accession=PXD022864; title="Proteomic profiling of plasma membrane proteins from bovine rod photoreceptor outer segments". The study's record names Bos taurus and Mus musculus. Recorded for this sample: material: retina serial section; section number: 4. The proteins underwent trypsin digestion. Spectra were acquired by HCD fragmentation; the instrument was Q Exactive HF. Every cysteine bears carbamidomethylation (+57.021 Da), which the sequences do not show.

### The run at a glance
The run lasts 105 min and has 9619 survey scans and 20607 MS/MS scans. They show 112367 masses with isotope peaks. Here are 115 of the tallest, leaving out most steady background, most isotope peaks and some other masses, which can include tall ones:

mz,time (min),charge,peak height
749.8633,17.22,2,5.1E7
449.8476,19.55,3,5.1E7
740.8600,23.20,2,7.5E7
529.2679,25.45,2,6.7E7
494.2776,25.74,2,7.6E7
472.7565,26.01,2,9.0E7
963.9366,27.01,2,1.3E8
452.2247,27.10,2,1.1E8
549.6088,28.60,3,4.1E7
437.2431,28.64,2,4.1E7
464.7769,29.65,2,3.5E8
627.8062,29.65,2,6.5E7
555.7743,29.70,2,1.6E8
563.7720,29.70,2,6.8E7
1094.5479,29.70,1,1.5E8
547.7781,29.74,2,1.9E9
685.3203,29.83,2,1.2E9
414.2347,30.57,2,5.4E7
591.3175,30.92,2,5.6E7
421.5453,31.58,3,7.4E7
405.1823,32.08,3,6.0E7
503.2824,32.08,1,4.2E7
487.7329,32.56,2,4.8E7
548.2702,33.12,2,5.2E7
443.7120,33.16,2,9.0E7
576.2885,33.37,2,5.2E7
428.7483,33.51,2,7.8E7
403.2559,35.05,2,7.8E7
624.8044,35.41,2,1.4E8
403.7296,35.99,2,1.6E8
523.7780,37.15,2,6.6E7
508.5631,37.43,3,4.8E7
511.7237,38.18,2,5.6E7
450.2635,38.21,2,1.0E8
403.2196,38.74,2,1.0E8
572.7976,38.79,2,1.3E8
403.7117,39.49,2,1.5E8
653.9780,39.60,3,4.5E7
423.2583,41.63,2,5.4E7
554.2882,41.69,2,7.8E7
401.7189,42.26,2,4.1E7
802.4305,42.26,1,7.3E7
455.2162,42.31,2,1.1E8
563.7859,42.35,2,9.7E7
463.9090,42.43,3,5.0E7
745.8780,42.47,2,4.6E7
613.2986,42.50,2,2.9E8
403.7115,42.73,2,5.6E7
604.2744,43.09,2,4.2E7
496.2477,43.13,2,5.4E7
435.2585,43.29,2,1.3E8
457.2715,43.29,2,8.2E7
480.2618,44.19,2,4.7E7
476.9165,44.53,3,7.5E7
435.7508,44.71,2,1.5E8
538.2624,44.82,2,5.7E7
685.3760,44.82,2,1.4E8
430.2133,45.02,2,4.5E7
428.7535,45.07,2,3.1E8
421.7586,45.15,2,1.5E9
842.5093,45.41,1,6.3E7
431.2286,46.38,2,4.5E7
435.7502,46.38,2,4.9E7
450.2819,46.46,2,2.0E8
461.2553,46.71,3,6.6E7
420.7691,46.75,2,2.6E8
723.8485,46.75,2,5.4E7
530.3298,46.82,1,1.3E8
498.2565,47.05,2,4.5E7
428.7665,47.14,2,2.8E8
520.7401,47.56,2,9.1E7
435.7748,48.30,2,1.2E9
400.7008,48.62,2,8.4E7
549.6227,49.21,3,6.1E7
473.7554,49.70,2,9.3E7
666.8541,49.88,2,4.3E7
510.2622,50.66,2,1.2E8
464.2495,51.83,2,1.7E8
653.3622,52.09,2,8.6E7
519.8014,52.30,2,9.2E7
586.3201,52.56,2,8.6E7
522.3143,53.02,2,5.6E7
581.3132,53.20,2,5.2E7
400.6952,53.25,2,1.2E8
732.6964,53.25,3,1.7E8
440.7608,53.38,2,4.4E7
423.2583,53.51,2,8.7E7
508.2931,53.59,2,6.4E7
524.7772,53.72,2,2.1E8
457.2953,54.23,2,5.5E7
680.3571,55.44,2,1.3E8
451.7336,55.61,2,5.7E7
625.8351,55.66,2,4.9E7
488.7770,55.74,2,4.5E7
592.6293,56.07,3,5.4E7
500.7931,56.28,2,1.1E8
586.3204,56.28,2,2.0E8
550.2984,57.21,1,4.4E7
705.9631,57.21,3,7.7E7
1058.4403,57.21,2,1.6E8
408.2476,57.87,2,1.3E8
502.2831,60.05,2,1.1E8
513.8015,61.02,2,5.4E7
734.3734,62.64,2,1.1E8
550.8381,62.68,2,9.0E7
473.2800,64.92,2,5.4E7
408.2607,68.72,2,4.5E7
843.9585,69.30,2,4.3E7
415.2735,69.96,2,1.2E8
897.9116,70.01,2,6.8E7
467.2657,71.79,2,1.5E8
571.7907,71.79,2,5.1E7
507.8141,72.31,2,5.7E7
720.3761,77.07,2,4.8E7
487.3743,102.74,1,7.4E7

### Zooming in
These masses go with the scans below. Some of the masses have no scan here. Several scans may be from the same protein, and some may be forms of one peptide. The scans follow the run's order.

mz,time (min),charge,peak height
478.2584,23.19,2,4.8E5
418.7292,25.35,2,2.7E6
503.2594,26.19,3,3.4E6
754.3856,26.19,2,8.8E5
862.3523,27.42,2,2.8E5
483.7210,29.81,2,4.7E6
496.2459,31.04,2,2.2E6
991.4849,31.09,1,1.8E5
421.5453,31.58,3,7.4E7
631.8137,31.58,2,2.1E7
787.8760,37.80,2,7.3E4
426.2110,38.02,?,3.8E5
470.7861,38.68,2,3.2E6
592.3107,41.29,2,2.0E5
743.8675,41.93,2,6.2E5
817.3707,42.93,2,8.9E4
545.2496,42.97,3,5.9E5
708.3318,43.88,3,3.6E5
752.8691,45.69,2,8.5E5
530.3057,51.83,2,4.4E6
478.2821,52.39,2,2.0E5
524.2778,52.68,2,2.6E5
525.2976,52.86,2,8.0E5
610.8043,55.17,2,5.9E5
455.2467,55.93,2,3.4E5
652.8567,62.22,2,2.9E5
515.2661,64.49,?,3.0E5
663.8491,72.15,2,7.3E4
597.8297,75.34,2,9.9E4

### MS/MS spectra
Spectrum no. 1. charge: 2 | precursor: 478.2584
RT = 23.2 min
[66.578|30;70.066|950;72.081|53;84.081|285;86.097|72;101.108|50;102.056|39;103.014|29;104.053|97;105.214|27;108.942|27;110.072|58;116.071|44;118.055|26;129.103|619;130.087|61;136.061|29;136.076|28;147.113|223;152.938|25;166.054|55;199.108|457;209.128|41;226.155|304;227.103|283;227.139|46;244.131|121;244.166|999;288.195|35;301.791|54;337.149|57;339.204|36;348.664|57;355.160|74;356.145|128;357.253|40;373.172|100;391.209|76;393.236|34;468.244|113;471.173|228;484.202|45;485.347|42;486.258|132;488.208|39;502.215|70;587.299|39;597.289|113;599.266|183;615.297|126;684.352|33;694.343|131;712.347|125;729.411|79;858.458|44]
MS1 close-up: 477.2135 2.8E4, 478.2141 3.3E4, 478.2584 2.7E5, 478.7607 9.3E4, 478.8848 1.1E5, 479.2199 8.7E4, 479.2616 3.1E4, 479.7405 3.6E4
First choice: PEEDKIPK
Confidence: 99%
Protein: S-arrestin (Sag, P20443)
Fragment ions:
147.11 y1+
244.17 y2+
357.25 y3+
485.35 y4+
729.41 y6+
858.46 y7+
227.10 b2+
356.15 b3+
471.17 b4+
599.27 b5+
712.35 b6+
129.10 y1-H2O+
130.09 y1-NH3+
226.16 y2-H2O+
227.14 y2-NH3+
694.34 b6-H2O+
199.11 a2+
684.35 a6+
244.13 int DK
355.16 int EDK-H2O
373.17 int EDK
486.26 int EDKI
502.22 int EEDK
70.07 P immonium
84.08 K-NH3 immonium
86.10 L/I immonium
101.11 K immonium
102.06 E immonium

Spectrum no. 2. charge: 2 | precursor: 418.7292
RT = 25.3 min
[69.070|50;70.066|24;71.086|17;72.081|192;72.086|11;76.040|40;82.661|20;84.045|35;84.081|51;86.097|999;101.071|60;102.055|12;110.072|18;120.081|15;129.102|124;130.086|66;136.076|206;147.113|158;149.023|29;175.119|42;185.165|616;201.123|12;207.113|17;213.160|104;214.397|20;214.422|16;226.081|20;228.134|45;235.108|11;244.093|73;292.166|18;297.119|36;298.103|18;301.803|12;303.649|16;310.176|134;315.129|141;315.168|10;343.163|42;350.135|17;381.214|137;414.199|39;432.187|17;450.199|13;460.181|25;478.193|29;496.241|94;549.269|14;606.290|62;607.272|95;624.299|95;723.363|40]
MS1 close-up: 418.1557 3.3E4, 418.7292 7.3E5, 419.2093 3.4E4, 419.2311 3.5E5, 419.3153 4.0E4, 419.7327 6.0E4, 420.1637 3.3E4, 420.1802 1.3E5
First choice: IVQDAYK
Confidence: 99%
Protein: NADP-dependent malic enzyme (Me1, P06801)
Fragment ions:
147.11 y1+
310.18 y2+
381.21 y3+
496.24 y4+
624.30 y5+
723.36 y6+
213.16 b2+
129.10 y1-H2O+
130.09 y1-NH3+
292.17 y2-H2O+
606.29 y5-H2O+
607.27 y5-NH3+
303.65 y5-H2O++
185.17 a2+
207.11 int AY-CO
228.13 int VQ
235.11 int AY
244.09 int QD
315.13 int QDA
343.16 int VQD
350.14 int DAY
414.20 int VQDA
478.19 int QDAY
72.08 V immonium
84.05 Q-NH3 immonium
84.08 K-NH3 immonium
86.10 L/I immonium
101.07 Q immonium
136.08 Y immonium

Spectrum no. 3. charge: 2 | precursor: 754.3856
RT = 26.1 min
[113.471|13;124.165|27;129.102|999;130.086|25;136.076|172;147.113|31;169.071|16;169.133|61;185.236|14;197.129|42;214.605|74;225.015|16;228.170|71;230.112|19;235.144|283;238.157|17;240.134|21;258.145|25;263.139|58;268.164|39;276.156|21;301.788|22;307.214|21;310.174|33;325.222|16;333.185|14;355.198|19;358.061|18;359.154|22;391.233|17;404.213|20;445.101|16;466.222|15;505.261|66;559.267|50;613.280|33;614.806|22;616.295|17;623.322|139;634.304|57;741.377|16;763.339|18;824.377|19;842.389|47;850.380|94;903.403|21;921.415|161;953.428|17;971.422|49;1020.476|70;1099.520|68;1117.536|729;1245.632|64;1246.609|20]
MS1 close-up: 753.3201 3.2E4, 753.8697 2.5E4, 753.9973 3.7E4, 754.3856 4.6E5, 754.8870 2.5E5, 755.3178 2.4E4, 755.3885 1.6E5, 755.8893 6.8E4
First choice: YVKPVASEETQEK
Confidence: 99%
Protein: S-arrestin (Sag, P20443)
Fragment ions:
147.11 y1+
276.16 y2+
404.21 y3+
505.26 y4+
634.30 y5+
763.34 y6+
850.38 y7+
921.42 y8+
1020.48 y9+
1117.54 y10+
559.27 y10++
1245.63 y11+
623.32 y11++
263.14 b2+
391.23 b3+
129.10 y1-H2O+
130.09 y1-NH3+
258.15 y2-H2O+
616.30 y5-H2O+
903.40 y8-H2O+
1099.52 y10-H2O+
614.81 y11-NH3++
235.14 a2+
169.13 int PV-CO
197.13 int PV
228.17 int VK
230.11 int TQ
268.16 int PVA
325.22 int VKP
355.20 int PVAS
359.15 int ETQ
613.28 int PVASEE
136.08 Y immonium

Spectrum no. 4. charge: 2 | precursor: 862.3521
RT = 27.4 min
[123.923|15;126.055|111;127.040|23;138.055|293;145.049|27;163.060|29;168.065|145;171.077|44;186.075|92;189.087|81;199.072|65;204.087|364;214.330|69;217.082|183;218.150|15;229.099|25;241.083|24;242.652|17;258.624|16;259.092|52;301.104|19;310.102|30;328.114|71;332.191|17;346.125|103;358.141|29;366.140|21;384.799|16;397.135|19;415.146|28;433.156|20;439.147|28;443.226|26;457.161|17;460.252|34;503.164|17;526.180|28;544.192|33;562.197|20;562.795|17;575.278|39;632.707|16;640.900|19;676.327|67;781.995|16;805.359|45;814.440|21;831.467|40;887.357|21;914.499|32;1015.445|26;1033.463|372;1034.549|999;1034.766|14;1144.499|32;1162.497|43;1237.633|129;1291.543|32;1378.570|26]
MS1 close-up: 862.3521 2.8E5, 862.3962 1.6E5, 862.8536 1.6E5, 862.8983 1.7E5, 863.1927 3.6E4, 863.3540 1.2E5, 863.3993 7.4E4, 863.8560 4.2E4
First choice: SEESEEPMETDQNAK
Confidence: 99%
Protein: Heat shock 70 kDa protein 4 (Hspa4, Q61316)
Fragment ions:
218.15 y2+
332.19 y3+
460.25 y4+
575.28 y5+
676.33 y6+
805.36 y7+
1033.46 y9+
1162.50 y10+
1291.54 y11+
1378.57 y12+
217.08 b2+
346.13 b3+
433.16 b4+
562.20 b5+
443.23 y4-NH3+
1015.45 y9-H2O+
1144.50 y10-H2O+
199.07 b2-H2O+
328.11 b3-H2O+
415.15 b4-H2O+
544.19 b5-H2O+
189.09 a2+
358.14 int EPM

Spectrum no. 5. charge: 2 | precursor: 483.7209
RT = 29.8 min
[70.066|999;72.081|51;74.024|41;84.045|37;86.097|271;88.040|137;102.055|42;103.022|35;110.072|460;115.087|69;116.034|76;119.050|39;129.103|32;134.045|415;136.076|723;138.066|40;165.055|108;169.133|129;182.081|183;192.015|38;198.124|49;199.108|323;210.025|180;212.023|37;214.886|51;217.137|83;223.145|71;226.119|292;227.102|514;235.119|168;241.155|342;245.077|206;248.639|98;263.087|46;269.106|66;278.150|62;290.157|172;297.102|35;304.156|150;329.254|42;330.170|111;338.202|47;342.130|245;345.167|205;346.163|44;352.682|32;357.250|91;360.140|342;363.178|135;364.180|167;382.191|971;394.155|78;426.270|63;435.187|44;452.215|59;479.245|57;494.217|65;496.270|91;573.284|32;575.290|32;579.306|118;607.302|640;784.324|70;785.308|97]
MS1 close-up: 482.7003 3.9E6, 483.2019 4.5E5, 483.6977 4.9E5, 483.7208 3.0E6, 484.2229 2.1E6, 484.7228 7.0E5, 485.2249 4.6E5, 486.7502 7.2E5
First choice: LMHPQPED
Confidence: 95%
Protein: S-arrestin (Sag, P20443)
Fragment ions:
134.05 y1+
263.09 y2+
360.14 y3+
382.19 b3+
479.25 b4+
607.30 b5+
304.16 b5++
352.68 b6++
116.03 y1-H2O+
245.08 y2-H2O+
342.13 y3-H2O+
364.18 b3-H2O+
217.14 a2+
579.31 a5+
198.12 int PQ-CO
199.11 int PE-CO
226.12 int PQ
227.10 int PE
235.12 int HP
269.11 int MH
363.18 int HPQ
452.22 int PQPE
494.22 int MHPQ
70.07 P immonium
84.05 E-H2O immonium
86.10 L/I immonium
88.04 D immonium
102.06 E immonium
110.07 H immonium

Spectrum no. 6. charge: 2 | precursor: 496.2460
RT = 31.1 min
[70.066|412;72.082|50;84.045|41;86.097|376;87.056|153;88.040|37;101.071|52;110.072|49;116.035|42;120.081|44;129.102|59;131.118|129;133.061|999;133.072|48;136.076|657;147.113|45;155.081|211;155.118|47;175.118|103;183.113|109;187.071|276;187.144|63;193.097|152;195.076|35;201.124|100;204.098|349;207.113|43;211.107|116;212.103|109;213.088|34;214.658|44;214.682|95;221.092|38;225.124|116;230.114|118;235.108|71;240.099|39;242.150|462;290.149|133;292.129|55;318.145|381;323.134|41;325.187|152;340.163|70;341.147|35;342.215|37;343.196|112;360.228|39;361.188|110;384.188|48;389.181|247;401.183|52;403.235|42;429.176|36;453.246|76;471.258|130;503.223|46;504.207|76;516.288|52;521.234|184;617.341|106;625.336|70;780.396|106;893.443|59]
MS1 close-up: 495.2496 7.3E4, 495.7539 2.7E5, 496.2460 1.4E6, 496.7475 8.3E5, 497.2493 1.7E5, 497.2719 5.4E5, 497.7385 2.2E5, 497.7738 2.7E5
First choice: IQTQPGYAN
Confidence: 99%
Protein: Solute carrier family 25 member 3 (Slc25a3, Q8VEM8)
Fragment ions:
133.06 y1+
204.10 y2+
521.23 y5+
242.15 b2+
343.20 b3+
471.26 b4+
625.34 b6+
116.04 y1-NH3+
187.07 y2-NH3+
504.21 y5-NH3+
225.12 b2-NH3+
325.19 b3-H2O+
453.25 b4-H2O+
155.08 int PG
193.10 int GY-CO
207.11 int YA-CO
212.10 int QT-H2O
221.09 int GY
230.11 int QT
235.11 int YA
292.13 int GYA
318.15 int PGY
384.19 int TQPG
389.18 int PGYA
70.07 P immonium
84.05 Q-NH3 immonium
86.10 L/I immonium
87.06 N immonium
101.07 Q immonium
136.08 Y immonium

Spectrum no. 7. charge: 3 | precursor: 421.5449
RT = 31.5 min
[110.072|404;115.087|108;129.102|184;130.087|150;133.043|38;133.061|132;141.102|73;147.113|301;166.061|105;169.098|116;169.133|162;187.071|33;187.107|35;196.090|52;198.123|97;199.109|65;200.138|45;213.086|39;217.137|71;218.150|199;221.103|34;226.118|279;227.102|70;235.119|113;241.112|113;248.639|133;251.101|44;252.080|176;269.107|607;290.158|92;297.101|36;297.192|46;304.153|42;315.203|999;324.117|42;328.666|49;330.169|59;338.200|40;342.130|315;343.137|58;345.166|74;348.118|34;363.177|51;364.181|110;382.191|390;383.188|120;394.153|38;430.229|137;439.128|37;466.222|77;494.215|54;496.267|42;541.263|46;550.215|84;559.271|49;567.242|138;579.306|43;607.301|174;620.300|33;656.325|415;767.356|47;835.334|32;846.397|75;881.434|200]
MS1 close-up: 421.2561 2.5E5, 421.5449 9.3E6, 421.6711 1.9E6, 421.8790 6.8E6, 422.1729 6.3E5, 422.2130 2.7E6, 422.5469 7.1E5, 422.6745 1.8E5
Compared with scan 5, the neutral mass is about 296.19 Da heavier. Recurring here: that scan's b3+, b5+ and b5++. Shifted by that mass: that scan's y1+ to 430.23 (y4+ here), y2+ to 559.27 (y5+ here), y3+ to 656.33 (y6+ here).
First choice: LMHPQPEDPAK
Confidence: 99%
Protein: S-arrestin (Sag, P20443)
Fragment ions:
147.11 y1+
218.15 y2+
315.20 y3+
430.23 y4+
559.27 y5+
656.33 y6+
328.67 y6++
881.43 y8+
382.19 b3+
607.30 b5+
304.15 b5++
129.10 y1-H2O+
130.09 y1-NH3+
200.14 y2-H2O+
297.19 y3-H2O+
541.26 y5-H2O+
767.36 y7-NH3+
364.18 b3-H2O+
217.14 a2+
579.31 a5+
141.10 int PA-CO
169.10 int PA
198.12 int PQ-CO
199.11 int PE-CO
213.09 int DP
226.12 int PQ
227.10 int PE
235.12 int HP
241.11 int MH-CO
269.11 int MH
324.12 int PED-H2O
342.13 int PED
363.18 int HPQ
494.22 int MHPQ
567.24 int PQPED
110.07 H immonium

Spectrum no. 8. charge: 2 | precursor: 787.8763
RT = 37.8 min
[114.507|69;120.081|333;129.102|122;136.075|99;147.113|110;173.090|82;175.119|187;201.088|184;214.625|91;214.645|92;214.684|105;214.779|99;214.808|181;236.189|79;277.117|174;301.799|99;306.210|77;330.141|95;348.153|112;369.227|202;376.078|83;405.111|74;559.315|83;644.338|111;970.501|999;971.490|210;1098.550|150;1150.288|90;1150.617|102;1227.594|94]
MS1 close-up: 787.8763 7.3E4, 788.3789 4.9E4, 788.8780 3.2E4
First choice: EAFEQPQTSSTPPR
Confidence: 99%
Protein: Dual specificity mitogen-activated protein kinase kinase 6 (Map2k6, P70236)
Fragment ions:
175.12 y1+
369.23 y3+
644.34 y6+
970.50 y9+
1098.55 y10+
1227.59 y11+
201.09 b2+
348.15 b3+
330.14 b3-H2O+
173.09 a2+
277.12 int FE
120.08 F immonium

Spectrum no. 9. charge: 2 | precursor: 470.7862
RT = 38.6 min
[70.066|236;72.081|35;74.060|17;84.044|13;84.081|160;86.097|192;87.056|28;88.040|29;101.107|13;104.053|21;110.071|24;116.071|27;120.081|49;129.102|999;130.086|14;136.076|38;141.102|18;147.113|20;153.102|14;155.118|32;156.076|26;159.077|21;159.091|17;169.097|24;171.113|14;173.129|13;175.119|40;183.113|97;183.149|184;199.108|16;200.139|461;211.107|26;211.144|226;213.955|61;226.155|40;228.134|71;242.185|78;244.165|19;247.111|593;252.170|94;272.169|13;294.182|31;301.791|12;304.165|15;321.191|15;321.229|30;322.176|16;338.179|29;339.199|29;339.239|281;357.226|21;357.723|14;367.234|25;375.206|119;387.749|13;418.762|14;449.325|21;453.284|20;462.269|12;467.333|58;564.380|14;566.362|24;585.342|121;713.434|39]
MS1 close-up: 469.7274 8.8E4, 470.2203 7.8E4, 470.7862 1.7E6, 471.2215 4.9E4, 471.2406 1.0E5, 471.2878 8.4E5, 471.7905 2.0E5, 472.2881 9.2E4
First choice: NLKPIKPM
Confidence: 90%
Protein: Phosphoglycerate mutase 1 (Pgam1, Q9DBJ1)
Fragment ions:
247.11 y2+
375.21 y3+
585.34 y5+
713.43 y6+
357.23 y6++
228.13 b2+
453.28 b4+
566.36 b5+
211.11 b2-NH3+
339.20 b3-NH3+
387.75 b7-NH3++
87.06 a1+
200.14 a2+
462.27 prec-NH3++
339.24 int LKP
467.33 int KPIK
70.07 P immonium
84.08 K-NH3 immonium
86.10 L/I immonium
101.11 K immonium
104.05 M immonium

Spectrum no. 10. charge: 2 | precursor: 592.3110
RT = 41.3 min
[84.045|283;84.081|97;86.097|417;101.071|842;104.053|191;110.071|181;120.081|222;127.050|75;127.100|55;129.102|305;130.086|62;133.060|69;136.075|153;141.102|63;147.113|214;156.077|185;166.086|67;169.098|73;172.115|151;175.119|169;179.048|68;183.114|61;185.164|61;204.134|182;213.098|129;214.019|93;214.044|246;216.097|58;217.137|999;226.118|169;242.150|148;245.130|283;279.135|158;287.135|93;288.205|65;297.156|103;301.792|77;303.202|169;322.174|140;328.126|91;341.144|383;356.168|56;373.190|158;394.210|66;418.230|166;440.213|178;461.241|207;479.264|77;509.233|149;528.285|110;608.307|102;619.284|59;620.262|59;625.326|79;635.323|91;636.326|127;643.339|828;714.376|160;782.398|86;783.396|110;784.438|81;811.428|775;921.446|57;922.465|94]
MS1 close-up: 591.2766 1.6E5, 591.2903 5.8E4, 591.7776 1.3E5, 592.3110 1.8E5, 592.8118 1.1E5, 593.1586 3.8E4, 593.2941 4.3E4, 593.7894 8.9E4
First choice: MLQPAPQDVGK
Confidence: 99%
Protein: S-arrestin (Sag, P20443)
Fragment ions:
147.11 y1+
204.13 y2+
303.20 y3+
418.23 y4+
643.34 y6+
322.17 y6++
714.38 y7+
811.43 y8+
245.13 b2+
373.19 b3+
129.10 y1-H2O+
130.09 y1-NH3+
625.33 y6-H2O+
922.47 y9-NH3+
461.24 y9-H2O++
356.17 b3-NH3+
217.14 a2+
141.10 int PA-CO
169.10 int PA
226.12 int QP
242.15 int LQ
297.16 int QPA
341.14 int PQD
394.21 int QPAP
440.21 int PQDV
509.23 int PAPQD
608.31 int PAPQDV
84.05 Q-NH3 immonium
84.08 K-NH3 immonium
86.10 L/I immonium
101.07 Q immonium
104.05 M immonium

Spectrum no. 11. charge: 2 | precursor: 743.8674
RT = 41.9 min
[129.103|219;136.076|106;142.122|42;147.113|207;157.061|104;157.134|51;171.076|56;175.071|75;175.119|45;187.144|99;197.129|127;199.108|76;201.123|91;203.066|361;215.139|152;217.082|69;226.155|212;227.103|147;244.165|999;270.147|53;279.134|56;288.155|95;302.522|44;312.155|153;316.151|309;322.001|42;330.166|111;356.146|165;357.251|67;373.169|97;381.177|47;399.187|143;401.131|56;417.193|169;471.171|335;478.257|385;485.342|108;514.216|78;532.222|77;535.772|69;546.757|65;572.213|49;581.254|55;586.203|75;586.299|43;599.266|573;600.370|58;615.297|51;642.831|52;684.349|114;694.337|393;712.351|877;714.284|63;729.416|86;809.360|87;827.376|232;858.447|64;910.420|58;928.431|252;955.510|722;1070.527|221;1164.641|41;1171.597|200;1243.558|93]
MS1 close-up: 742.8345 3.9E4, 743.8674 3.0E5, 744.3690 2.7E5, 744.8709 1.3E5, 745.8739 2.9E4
Compared with scan 1, the neutral mass is about 531.22 Da heavier. Recurring here: that scan's y1+, y2+, y3+, y4+, y6+ and y7+. Shifted by that mass: that scan's b6+ to 1243.56 (b11+ here).
First choice: SDITDPEEDKIPK
Confidence: 99%
Protein: S-arrestin (Sag, P20443)
Fragment ions:
147.11 y1+
244.17 y2+
357.25 y3+
485.34 y4+
600.37 y5+
729.42 y6+
858.45 y7+
955.51 y8+
478.26 y8++
1070.53 y9+
535.77 y9++
1171.60 y10+
586.30 y10++
642.83 y11++
203.07 b2+
316.15 b3+
417.19 b4+
532.22 b5+
1243.56 b11+
129.10 y1-H2O+
226.16 y2-H2O+
399.19 b4-H2O+
514.22 b5-H2O+
175.07 a2+
288.16 a3+
187.14 int IT-CO
197.13 int IT-H2O
199.11 int PE-CO
215.14 int IT
217.08 int TD
227.10 int PE
312.16 int DIT-H2O
330.17 int DIT
356.15 int PEE
373.17 int EDK
471.17 int DPEE
599.27 int PEEDK
712.35 int PEEDKI

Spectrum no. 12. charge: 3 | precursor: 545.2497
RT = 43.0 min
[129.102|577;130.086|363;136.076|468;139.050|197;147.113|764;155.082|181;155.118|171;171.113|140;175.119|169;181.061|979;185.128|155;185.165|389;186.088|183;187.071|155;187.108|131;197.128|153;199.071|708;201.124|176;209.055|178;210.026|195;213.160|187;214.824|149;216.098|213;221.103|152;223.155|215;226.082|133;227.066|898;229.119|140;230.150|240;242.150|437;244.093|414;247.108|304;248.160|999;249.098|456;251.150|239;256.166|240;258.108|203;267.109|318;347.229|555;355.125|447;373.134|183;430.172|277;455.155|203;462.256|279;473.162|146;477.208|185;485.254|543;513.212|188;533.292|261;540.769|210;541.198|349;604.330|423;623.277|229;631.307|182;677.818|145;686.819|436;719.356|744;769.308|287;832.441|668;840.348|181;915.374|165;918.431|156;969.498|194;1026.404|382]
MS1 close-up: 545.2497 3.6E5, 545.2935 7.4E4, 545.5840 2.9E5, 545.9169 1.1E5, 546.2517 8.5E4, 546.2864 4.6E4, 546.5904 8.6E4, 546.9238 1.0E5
First choice: EDQYEHLDAADVTK
Confidence: 99%
Protein: Heat shock 70 kDa protein 4 (Hspa4, Q61316)
Fragment ions:
147.11 y1+
248.16 y2+
347.23 y3+
462.26 y4+
533.29 y5+
604.33 y6+
719.36 y7+
832.44 y8+
969.50 y9+
485.25 y9++
631.31 y11++
373.13 b3+
129.10 y1-H2O+
130.09 y1-NH3+
230.15 y2-H2O+
540.77 y10-H2O++
686.82 y12-NH3++
227.07 b2-H2O+
355.13 b3-H2O+
187.07 int DA
201.12 int VT
216.10 int DQ-CO
223.16 int HL-CO
229.12 int LD
244.09 int DQ
249.10 int EH-H2O
251.15 int HL
258.11 int DAA
267.11 int EH
430.17 int YEH
136.08 Y immonium

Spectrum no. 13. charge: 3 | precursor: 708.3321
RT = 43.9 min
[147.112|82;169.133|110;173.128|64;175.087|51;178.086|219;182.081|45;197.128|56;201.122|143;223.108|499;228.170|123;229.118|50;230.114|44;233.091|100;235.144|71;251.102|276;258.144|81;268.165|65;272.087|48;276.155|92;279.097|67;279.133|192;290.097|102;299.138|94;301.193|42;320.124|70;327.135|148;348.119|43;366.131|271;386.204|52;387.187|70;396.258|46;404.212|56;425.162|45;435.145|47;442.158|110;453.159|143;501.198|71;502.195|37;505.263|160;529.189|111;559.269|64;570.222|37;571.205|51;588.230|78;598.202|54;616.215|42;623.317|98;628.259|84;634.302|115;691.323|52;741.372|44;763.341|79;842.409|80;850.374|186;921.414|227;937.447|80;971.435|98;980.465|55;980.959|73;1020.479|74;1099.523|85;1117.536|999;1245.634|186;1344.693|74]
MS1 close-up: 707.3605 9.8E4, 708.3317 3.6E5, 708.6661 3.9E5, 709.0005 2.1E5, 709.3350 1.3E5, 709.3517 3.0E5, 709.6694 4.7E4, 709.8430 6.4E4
Relative to scan 3, this peptide measures about 615.22 Da heavier. Shared peaks include scan 3's y6+, y7+, y8+, y9+, y10+, y10++, y11+ and y11++.
First choice: YSSDYYVKPVASEETQEK
Confidence: 99%
Protein: S-arrestin (Sag, P20443)
Fragment ions:
147.11 y1+
276.16 y2+
404.21 y3+
505.26 y4+
634.30 y5+
763.34 y6+
850.37 y7+
921.41 y8+
1020.48 y9+
1117.54 y10+
559.27 y10++
1245.63 y11+
623.32 y11++
1344.69 y12+
980.47 y17++
251.10 b2+
453.16 b4+
616.22 b5+
258.14 y2-H2O+
386.20 y3-H2O+
387.19 y3-NH3+
1099.52 y10-H2O+
233.09 b2-H2O+
320.12 b3-H2O+
435.15 b4-H2O+
223.11 a2+
425.16 a4+
588.23 a5+
169.13 int PV-CO
197.13 int PV
228.17 int VK
230.11 int TQ
268.17 int PVA
272.09 int SSD-H2O
279.10 int DY
290.10 int SSD
299.14 int YY-CO
327.14 int YY
396.26 int KPVA
442.16 int DYY
529.19 int SDYY
980.96 y17++ iso1

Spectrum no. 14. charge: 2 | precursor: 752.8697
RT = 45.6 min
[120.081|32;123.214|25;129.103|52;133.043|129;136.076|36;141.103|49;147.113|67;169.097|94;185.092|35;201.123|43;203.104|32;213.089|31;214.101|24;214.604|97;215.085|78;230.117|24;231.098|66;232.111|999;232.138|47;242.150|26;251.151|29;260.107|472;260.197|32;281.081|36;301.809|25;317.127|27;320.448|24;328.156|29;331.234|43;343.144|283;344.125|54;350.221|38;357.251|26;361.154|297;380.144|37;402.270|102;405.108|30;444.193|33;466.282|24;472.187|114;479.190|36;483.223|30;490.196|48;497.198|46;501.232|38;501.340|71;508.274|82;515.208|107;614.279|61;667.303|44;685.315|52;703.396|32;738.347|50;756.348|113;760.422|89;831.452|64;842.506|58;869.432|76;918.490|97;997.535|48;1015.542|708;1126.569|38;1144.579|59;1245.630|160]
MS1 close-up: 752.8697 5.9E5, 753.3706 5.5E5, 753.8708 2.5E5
First choice: CVTEPSAGSDVAAIK
Confidence: 99%
Protein: Medium-chain specific acyl-CoA dehydrogenase, mitochondrial (Acadm, P45952)
Fragment ions:
147.11 y1+
260.20 y2+
331.23 y3+
402.27 y4+
501.34 y5+
703.40 y7+
760.42 y8+
831.45 y9+
918.49 y10+
1015.54 y11+
508.27 y11++
1144.58 y12+
1245.63 y13+
260.11 b2+
361.15 b3+
490.20 b4+
129.10 y1-H2O+
997.54 y11-H2O+
1126.57 y12-H2O+
343.14 b3-H2O+
472.19 b4-H2O+
133.04 a1+
232.11 a2+
185.09 int PS
201.12 int VT
203.10 int TE-CO
213.09 int TE-H2O
231.10 int TE
242.15 int VAA
515.21 int PSAGSD

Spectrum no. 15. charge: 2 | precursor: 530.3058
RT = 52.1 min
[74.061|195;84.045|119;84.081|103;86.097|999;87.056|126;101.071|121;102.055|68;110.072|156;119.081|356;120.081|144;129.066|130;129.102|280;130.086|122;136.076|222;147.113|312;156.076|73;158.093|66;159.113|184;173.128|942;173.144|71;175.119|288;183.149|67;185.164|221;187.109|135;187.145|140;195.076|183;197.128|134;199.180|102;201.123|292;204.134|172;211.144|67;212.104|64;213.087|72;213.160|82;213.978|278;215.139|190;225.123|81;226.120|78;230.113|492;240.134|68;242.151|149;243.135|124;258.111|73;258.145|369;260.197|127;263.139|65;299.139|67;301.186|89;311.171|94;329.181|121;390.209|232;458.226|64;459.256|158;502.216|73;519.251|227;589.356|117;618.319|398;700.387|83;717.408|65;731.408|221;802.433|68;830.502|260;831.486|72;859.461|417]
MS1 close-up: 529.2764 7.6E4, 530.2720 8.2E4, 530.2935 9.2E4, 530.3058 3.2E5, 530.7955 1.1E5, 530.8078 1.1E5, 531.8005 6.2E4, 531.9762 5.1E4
First choice: TQLQESLLK
Confidence: 99%
Protein: S-arrestin (Sag, P20443)
Fragment ions:
147.11 y1+
260.20 y2+
589.36 y5+
717.41 y6+
830.50 y7+
230.11 b2+
129.10 y1-H2O+
130.09 y1-NH3+
700.39 y6-NH3+
212.10 b2-H2O+
213.09 b2-NH3+
74.06 a1+
458.23 int LQES
84.05 E-H2O immonium
84.08 K-NH3 immonium
86.10 L/I immonium
101.07 Q immonium
102.06 E immonium

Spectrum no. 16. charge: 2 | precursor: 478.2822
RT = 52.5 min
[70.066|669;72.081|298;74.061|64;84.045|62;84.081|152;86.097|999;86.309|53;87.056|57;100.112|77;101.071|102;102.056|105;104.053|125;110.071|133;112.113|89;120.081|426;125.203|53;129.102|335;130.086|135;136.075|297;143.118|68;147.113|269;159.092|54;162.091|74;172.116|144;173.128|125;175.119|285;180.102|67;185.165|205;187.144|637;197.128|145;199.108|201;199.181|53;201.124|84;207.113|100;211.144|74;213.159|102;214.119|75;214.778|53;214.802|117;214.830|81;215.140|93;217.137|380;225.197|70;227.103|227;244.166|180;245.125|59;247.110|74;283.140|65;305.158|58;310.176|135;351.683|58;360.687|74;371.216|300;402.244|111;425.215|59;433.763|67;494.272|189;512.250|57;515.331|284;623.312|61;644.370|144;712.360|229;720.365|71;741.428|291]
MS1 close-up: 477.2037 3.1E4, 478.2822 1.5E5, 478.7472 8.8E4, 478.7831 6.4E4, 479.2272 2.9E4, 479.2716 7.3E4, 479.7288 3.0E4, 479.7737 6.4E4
First choice: TLPELVQR
Confidence: 98%
Protein: Dynactin subunit 2 (Dctn2, Q99KJ8)
Fragment ions:
175.12 y1+
402.24 y3+
515.33 y4+
644.37 y5+
741.43 y6+
371.22 y6++
215.14 b2+
197.13 b2-H2O+
74.06 a1+
187.14 a2+
185.17 int LV-CO
199.11 int PE-CO
211.14 int LP
213.16 int LV
227.10 int PE
70.07 P immonium
72.08 V immonium
84.05 E-H2O immonium
86.10 L/I immonium
101.07 Q immonium
102.06 E immonium

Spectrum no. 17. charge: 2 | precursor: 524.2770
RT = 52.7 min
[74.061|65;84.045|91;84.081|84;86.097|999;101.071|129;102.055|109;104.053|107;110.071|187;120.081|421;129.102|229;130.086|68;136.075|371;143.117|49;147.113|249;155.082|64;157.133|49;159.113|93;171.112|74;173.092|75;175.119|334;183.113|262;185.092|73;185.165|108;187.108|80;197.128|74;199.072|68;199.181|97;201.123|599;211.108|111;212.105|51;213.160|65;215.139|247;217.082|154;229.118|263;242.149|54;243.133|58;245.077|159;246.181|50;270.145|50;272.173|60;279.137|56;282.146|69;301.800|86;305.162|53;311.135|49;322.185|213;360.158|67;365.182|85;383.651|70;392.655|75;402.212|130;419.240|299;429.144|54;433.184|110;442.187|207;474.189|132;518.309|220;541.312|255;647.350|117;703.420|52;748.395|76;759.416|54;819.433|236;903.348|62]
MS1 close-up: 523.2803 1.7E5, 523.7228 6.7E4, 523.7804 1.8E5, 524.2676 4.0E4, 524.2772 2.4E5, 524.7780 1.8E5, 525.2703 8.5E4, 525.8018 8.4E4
First choice: EVATEVPFR
Confidence: 99%
Protein: S-arrestin (Sag, P20443)
Fragment ions:
175.12 y1+
322.19 y2+
419.24 y3+
518.31 y4+
647.35 y5+
748.40 y6+
819.43 y7+
229.12 b2+
305.16 y2-NH3+
402.21 y3-NH3+
211.11 b2-H2O+
282.15 b3-H2O+
102.06 a1+
201.12 a2+
74.06 T immonium
84.05 E-H2O immonium
120.08 F immonium

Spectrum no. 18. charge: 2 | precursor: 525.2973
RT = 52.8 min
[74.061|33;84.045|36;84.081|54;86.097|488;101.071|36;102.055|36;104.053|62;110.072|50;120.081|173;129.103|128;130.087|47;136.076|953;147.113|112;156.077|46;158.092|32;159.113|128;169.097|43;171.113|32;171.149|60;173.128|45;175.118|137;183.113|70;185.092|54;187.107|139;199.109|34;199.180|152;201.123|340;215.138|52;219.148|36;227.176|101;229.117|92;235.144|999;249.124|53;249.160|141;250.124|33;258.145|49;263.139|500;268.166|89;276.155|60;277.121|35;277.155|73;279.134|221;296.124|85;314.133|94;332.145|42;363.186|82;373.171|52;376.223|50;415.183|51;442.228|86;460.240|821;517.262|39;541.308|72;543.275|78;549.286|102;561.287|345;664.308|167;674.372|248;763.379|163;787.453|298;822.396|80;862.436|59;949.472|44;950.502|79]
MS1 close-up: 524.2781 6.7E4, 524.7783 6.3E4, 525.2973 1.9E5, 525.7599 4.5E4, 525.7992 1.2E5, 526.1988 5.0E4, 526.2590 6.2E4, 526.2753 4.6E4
First choice: YVLLSPTEK
Confidence: 99%
Protein: Protocadherin Fat 2 (FAT2, F1MPF3, Bos taurus)
Fragment ions:
147.11 y1+
276.16 y2+
561.29 y5+
674.37 y6+
787.45 y7+
263.14 b2+
376.22 b3+
129.10 y1-H2O+
130.09 y1-NH3+
258.15 y2-H2O+
229.12 y4-NH3++
543.28 y5-H2O+
235.14 a2+
171.11 int PT-CO
173.13 int LS-CO
183.11 int LS-H2O
185.09 int SP
199.11 int PT
199.18 int LL-CO
201.12 int LS
227.18 int LL
415.18 int SPTE
74.06 T immonium
84.05 E-H2O immonium
84.08 K-NH3 immonium
86.10 L/I immonium
102.06 E immonium
136.08 Y immonium

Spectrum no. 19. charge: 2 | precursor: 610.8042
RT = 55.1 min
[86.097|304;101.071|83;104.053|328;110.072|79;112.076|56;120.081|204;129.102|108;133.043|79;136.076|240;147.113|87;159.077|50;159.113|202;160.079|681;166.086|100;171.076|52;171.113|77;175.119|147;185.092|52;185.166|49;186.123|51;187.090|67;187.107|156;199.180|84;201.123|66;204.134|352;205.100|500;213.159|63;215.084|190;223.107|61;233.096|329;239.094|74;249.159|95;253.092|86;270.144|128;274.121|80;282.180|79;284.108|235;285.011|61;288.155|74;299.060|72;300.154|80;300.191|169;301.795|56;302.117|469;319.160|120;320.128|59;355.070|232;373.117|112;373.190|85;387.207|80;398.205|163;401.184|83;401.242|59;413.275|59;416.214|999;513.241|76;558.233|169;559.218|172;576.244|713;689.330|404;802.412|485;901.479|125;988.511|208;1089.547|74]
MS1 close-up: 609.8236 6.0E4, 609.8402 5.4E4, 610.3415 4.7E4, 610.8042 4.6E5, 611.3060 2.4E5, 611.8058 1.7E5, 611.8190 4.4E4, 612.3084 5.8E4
First choice: MTSVLICPDGK
Confidence: 99%
Protein: Isocitrate dehydrogenase [NADP] cytoplasmic (Idh1, O88844)
Fragment ions:
147.11 y1+
204.13 y2+
319.16 y3+
416.21 y4+
576.24 y5+
689.33 y6+
802.41 y7+
901.48 y8+
988.51 y9+
233.10 b2+
320.13 b3+
129.10 y1-H2O+
186.12 y2-H2O+
187.11 y2-NH3+
398.21 y4-H2O+
558.23 y5-H2O+
559.22 y5-NH3+
215.08 b2-H2O+
302.12 b3-H2O+
401.18 b4-H2O+
205.10 a2+
185.17 int VL-CO
213.16 int VL
270.14 int TSV-H2O
274.12 int IC
282.18 int SVL-H2O
288.16 int TSV
300.19 int SVL
373.12 int CPD
387.21 int LIC
413.28 int SVLI
86.10 L/I immonium
104.05 M immonium
133.04 C(cam) immonium

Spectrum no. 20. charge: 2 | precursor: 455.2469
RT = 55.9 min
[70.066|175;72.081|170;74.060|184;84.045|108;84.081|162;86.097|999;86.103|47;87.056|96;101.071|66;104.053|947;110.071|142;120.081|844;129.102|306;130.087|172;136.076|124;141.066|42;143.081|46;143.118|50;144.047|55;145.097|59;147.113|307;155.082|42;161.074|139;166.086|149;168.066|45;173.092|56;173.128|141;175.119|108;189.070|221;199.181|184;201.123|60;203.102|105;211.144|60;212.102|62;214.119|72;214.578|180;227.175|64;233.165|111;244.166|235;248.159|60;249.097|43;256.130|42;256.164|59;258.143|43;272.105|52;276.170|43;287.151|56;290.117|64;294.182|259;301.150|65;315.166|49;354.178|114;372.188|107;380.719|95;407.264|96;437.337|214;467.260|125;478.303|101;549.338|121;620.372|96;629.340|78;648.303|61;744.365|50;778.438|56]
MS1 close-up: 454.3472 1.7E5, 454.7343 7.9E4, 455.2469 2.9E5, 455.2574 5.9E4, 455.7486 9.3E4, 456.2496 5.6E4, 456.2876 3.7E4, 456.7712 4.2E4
First choice: MGTAAALFK
Confidence: 99%
Protein: NADH dehydrogenase [ubiquinone] 1 alpha subcomplex subunit 11 (Ndufa11, Q9D8B4)
Fragment ions:
147.11 y1+
294.18 y2+
407.26 y3+
478.30 y4+
549.34 y5+
620.37 y6+
778.44 y8+
189.07 b2+
290.12 b3+
129.10 y1-H2O+
130.09 y1-NH3+
276.17 y2-H2O+
380.72 y8-H2O++
272.11 b3-H2O+
161.07 a2+
143.08 int AA
145.10 int TA-CO
155.08 int TA-H2O
173.09 int TA
214.12 int AAA
256.16 int AAL
301.15 int GTAA
315.17 int TAAA
74.06 T immonium
84.08 K-NH3 immonium
86.10 L/I immonium
104.05 M immonium
120.08 F immonium

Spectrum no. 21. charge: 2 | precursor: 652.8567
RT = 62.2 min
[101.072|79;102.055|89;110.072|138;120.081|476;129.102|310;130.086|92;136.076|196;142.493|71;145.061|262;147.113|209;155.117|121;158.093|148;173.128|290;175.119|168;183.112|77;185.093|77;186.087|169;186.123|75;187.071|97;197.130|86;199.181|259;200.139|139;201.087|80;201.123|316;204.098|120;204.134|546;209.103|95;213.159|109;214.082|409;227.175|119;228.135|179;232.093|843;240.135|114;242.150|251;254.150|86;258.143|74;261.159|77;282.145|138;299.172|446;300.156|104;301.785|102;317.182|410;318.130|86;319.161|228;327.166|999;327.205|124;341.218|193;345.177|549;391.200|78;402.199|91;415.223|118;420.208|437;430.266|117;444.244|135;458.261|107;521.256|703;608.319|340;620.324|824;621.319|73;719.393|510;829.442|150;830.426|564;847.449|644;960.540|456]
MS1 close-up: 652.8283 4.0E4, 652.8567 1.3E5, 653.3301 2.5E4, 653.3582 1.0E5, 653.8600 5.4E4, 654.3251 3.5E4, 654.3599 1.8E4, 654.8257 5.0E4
First choice: SGSLIQVVTTDGK
Confidence: 99%
Protein: Dihydropteridine reductase (Qdpr, Q8BVI4)
Fragment ions:
147.11 y1+
204.13 y2+
319.16 y3+
420.21 y4+
521.26 y5+
620.32 y6+
719.39 y7+
847.45 y8+
960.54 y9+
145.06 b2+
232.09 b3+
345.18 b4+
458.26 b5+
129.10 y1-H2O+
130.09 y1-NH3+
186.12 y2-H2O+
402.20 y4-H2O+
829.44 y8-H2O+
830.43 y8-NH3+
415.22 y8-H2O++
214.08 b3-H2O+
327.17 b4-H2O+
204.10 a3+
317.18 a4+
430.27 a5+
173.13 int SL-CO
183.11 int SL-H2O
199.18 int LI-CO
200.14 int QV-CO
201.12 int SL
227.18 int LI
228.14 int QV
240.14 int GSL-H2O
242.15 int IQ
258.14 int GSL
318.13 int TTD
327.21 int QVV
341.22 int IQV
101.07 Q immonium

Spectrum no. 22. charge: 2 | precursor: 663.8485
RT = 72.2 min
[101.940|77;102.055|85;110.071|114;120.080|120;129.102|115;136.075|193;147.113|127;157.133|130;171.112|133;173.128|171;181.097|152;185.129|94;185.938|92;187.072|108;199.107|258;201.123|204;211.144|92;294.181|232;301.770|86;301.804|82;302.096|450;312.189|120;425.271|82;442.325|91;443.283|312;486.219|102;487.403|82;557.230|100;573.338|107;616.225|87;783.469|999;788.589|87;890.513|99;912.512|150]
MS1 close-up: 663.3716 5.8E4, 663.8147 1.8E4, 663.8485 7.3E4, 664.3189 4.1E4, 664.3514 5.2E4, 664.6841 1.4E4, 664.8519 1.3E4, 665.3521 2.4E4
First choice: ADDLEPIVELGR
Confidence: 90%
Protein: Dual specificity mitogen-activated protein kinase kinase 6 (Map2k6, P70236)
Fragment ions:
573.34 y5+
783.47 y7+
912.51 y8+
187.07 b2+
302.10 b3+
102.06 E immonium

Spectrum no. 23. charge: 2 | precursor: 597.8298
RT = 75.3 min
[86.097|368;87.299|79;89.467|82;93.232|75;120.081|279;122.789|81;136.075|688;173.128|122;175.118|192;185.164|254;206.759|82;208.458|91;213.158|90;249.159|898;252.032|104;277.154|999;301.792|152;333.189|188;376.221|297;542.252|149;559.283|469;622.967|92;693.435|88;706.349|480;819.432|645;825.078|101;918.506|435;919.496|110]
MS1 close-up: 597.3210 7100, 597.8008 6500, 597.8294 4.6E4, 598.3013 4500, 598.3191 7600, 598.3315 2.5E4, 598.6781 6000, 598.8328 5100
First choice: YLVIFPEGTR
Confidence: 99%
Protein: 1-acyl-sn-glycerol-3-phosphate acyltransferase epsilon (Agpat5, Q9D1E8)
Fragment ions:
175.12 y1+
333.19 y3+
559.28 y5+
706.35 y6+
819.43 y7+
918.51 y8+
277.15 b2+
376.22 b3+
919.50 b8+
542.25 y5-NH3+
249.16 a2+
185.16 int LV-CO
213.16 int LV
86.10 L/I immonium
120.08 F immonium
136.08 Y immonium

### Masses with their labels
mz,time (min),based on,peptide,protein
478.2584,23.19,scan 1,PEEDKIPK,Sag
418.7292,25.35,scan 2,IVQDAYK,Me1
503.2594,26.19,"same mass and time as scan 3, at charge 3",YVKPVASEETQEK,Sag
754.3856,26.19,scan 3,YVKPVASEETQEK,Sag
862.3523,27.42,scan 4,SEESEEPMETDQNAK,Hspa4
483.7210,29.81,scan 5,LMHPQPED,Sag
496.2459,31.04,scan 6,IQTQPGYAN,Slc25a3
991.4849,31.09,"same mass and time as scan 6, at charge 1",IQTQPGYAN,Slc25a3
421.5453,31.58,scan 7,LMHPQPEDPAK,Sag
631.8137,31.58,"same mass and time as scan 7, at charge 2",LMHPQPEDPAK,Sag
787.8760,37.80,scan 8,EAFEQPQTSSTPPR,Map2k6
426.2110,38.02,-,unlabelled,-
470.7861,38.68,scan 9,NLKPIKPM,Pgam1
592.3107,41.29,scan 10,MLQPAPQDVGK,Sag
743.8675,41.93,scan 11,SDITDPEEDKIPK,Sag
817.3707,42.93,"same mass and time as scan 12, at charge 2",EDQYEHLDAADVTK,Hspa4
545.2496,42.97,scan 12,EDQYEHLDAADVTK,Hspa4
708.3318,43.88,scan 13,YSSDYYVKPVASEETQEK,Sag
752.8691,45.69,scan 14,CVTEPSAGSDVAAIK,Acadm
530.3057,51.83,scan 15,TQLQESLLK,Sag
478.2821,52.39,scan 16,TLPELVQR,Dctn2
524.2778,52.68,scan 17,EVATEVPFR,Sag
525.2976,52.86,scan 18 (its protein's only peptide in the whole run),YVLLSPTEK,FAT2 (rests on one peptide)
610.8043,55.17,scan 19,MTSVLICPDGK,Idh1
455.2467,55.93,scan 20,MGTAAALFK,Ndufa11
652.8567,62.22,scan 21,SGSLIQVVTTDGK,Qdpr
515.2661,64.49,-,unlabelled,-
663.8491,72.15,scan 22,ADDLEPIVELGR,Map2k6
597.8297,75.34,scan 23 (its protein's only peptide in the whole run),YLVIFPEGTR,Agpat5 (rests on one peptide)

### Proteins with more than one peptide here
- Scans 1, 3, 5, 7, 10, 11, 13, 15 and 17: 9 peptides of S-arrestin (Sag, P20443). These scans cover residues 102-110, 132-142, 155-167, 251-268 and 347-366 of its 403 residues.
- Scans 4 and 12: 2 peptides of Heat shock 70 kDa protein 4 (Hspa4, Q61316). These scans cover residues 503-517 and 721-734 of its 841 residues.
- Scans 8 and 22: 2 peptides of Dual specificity mitogen-activated protein kinase kinase 6 (Map2k6, P70236). These scans cover residues 18-31 and 50-61 of its 334 residues.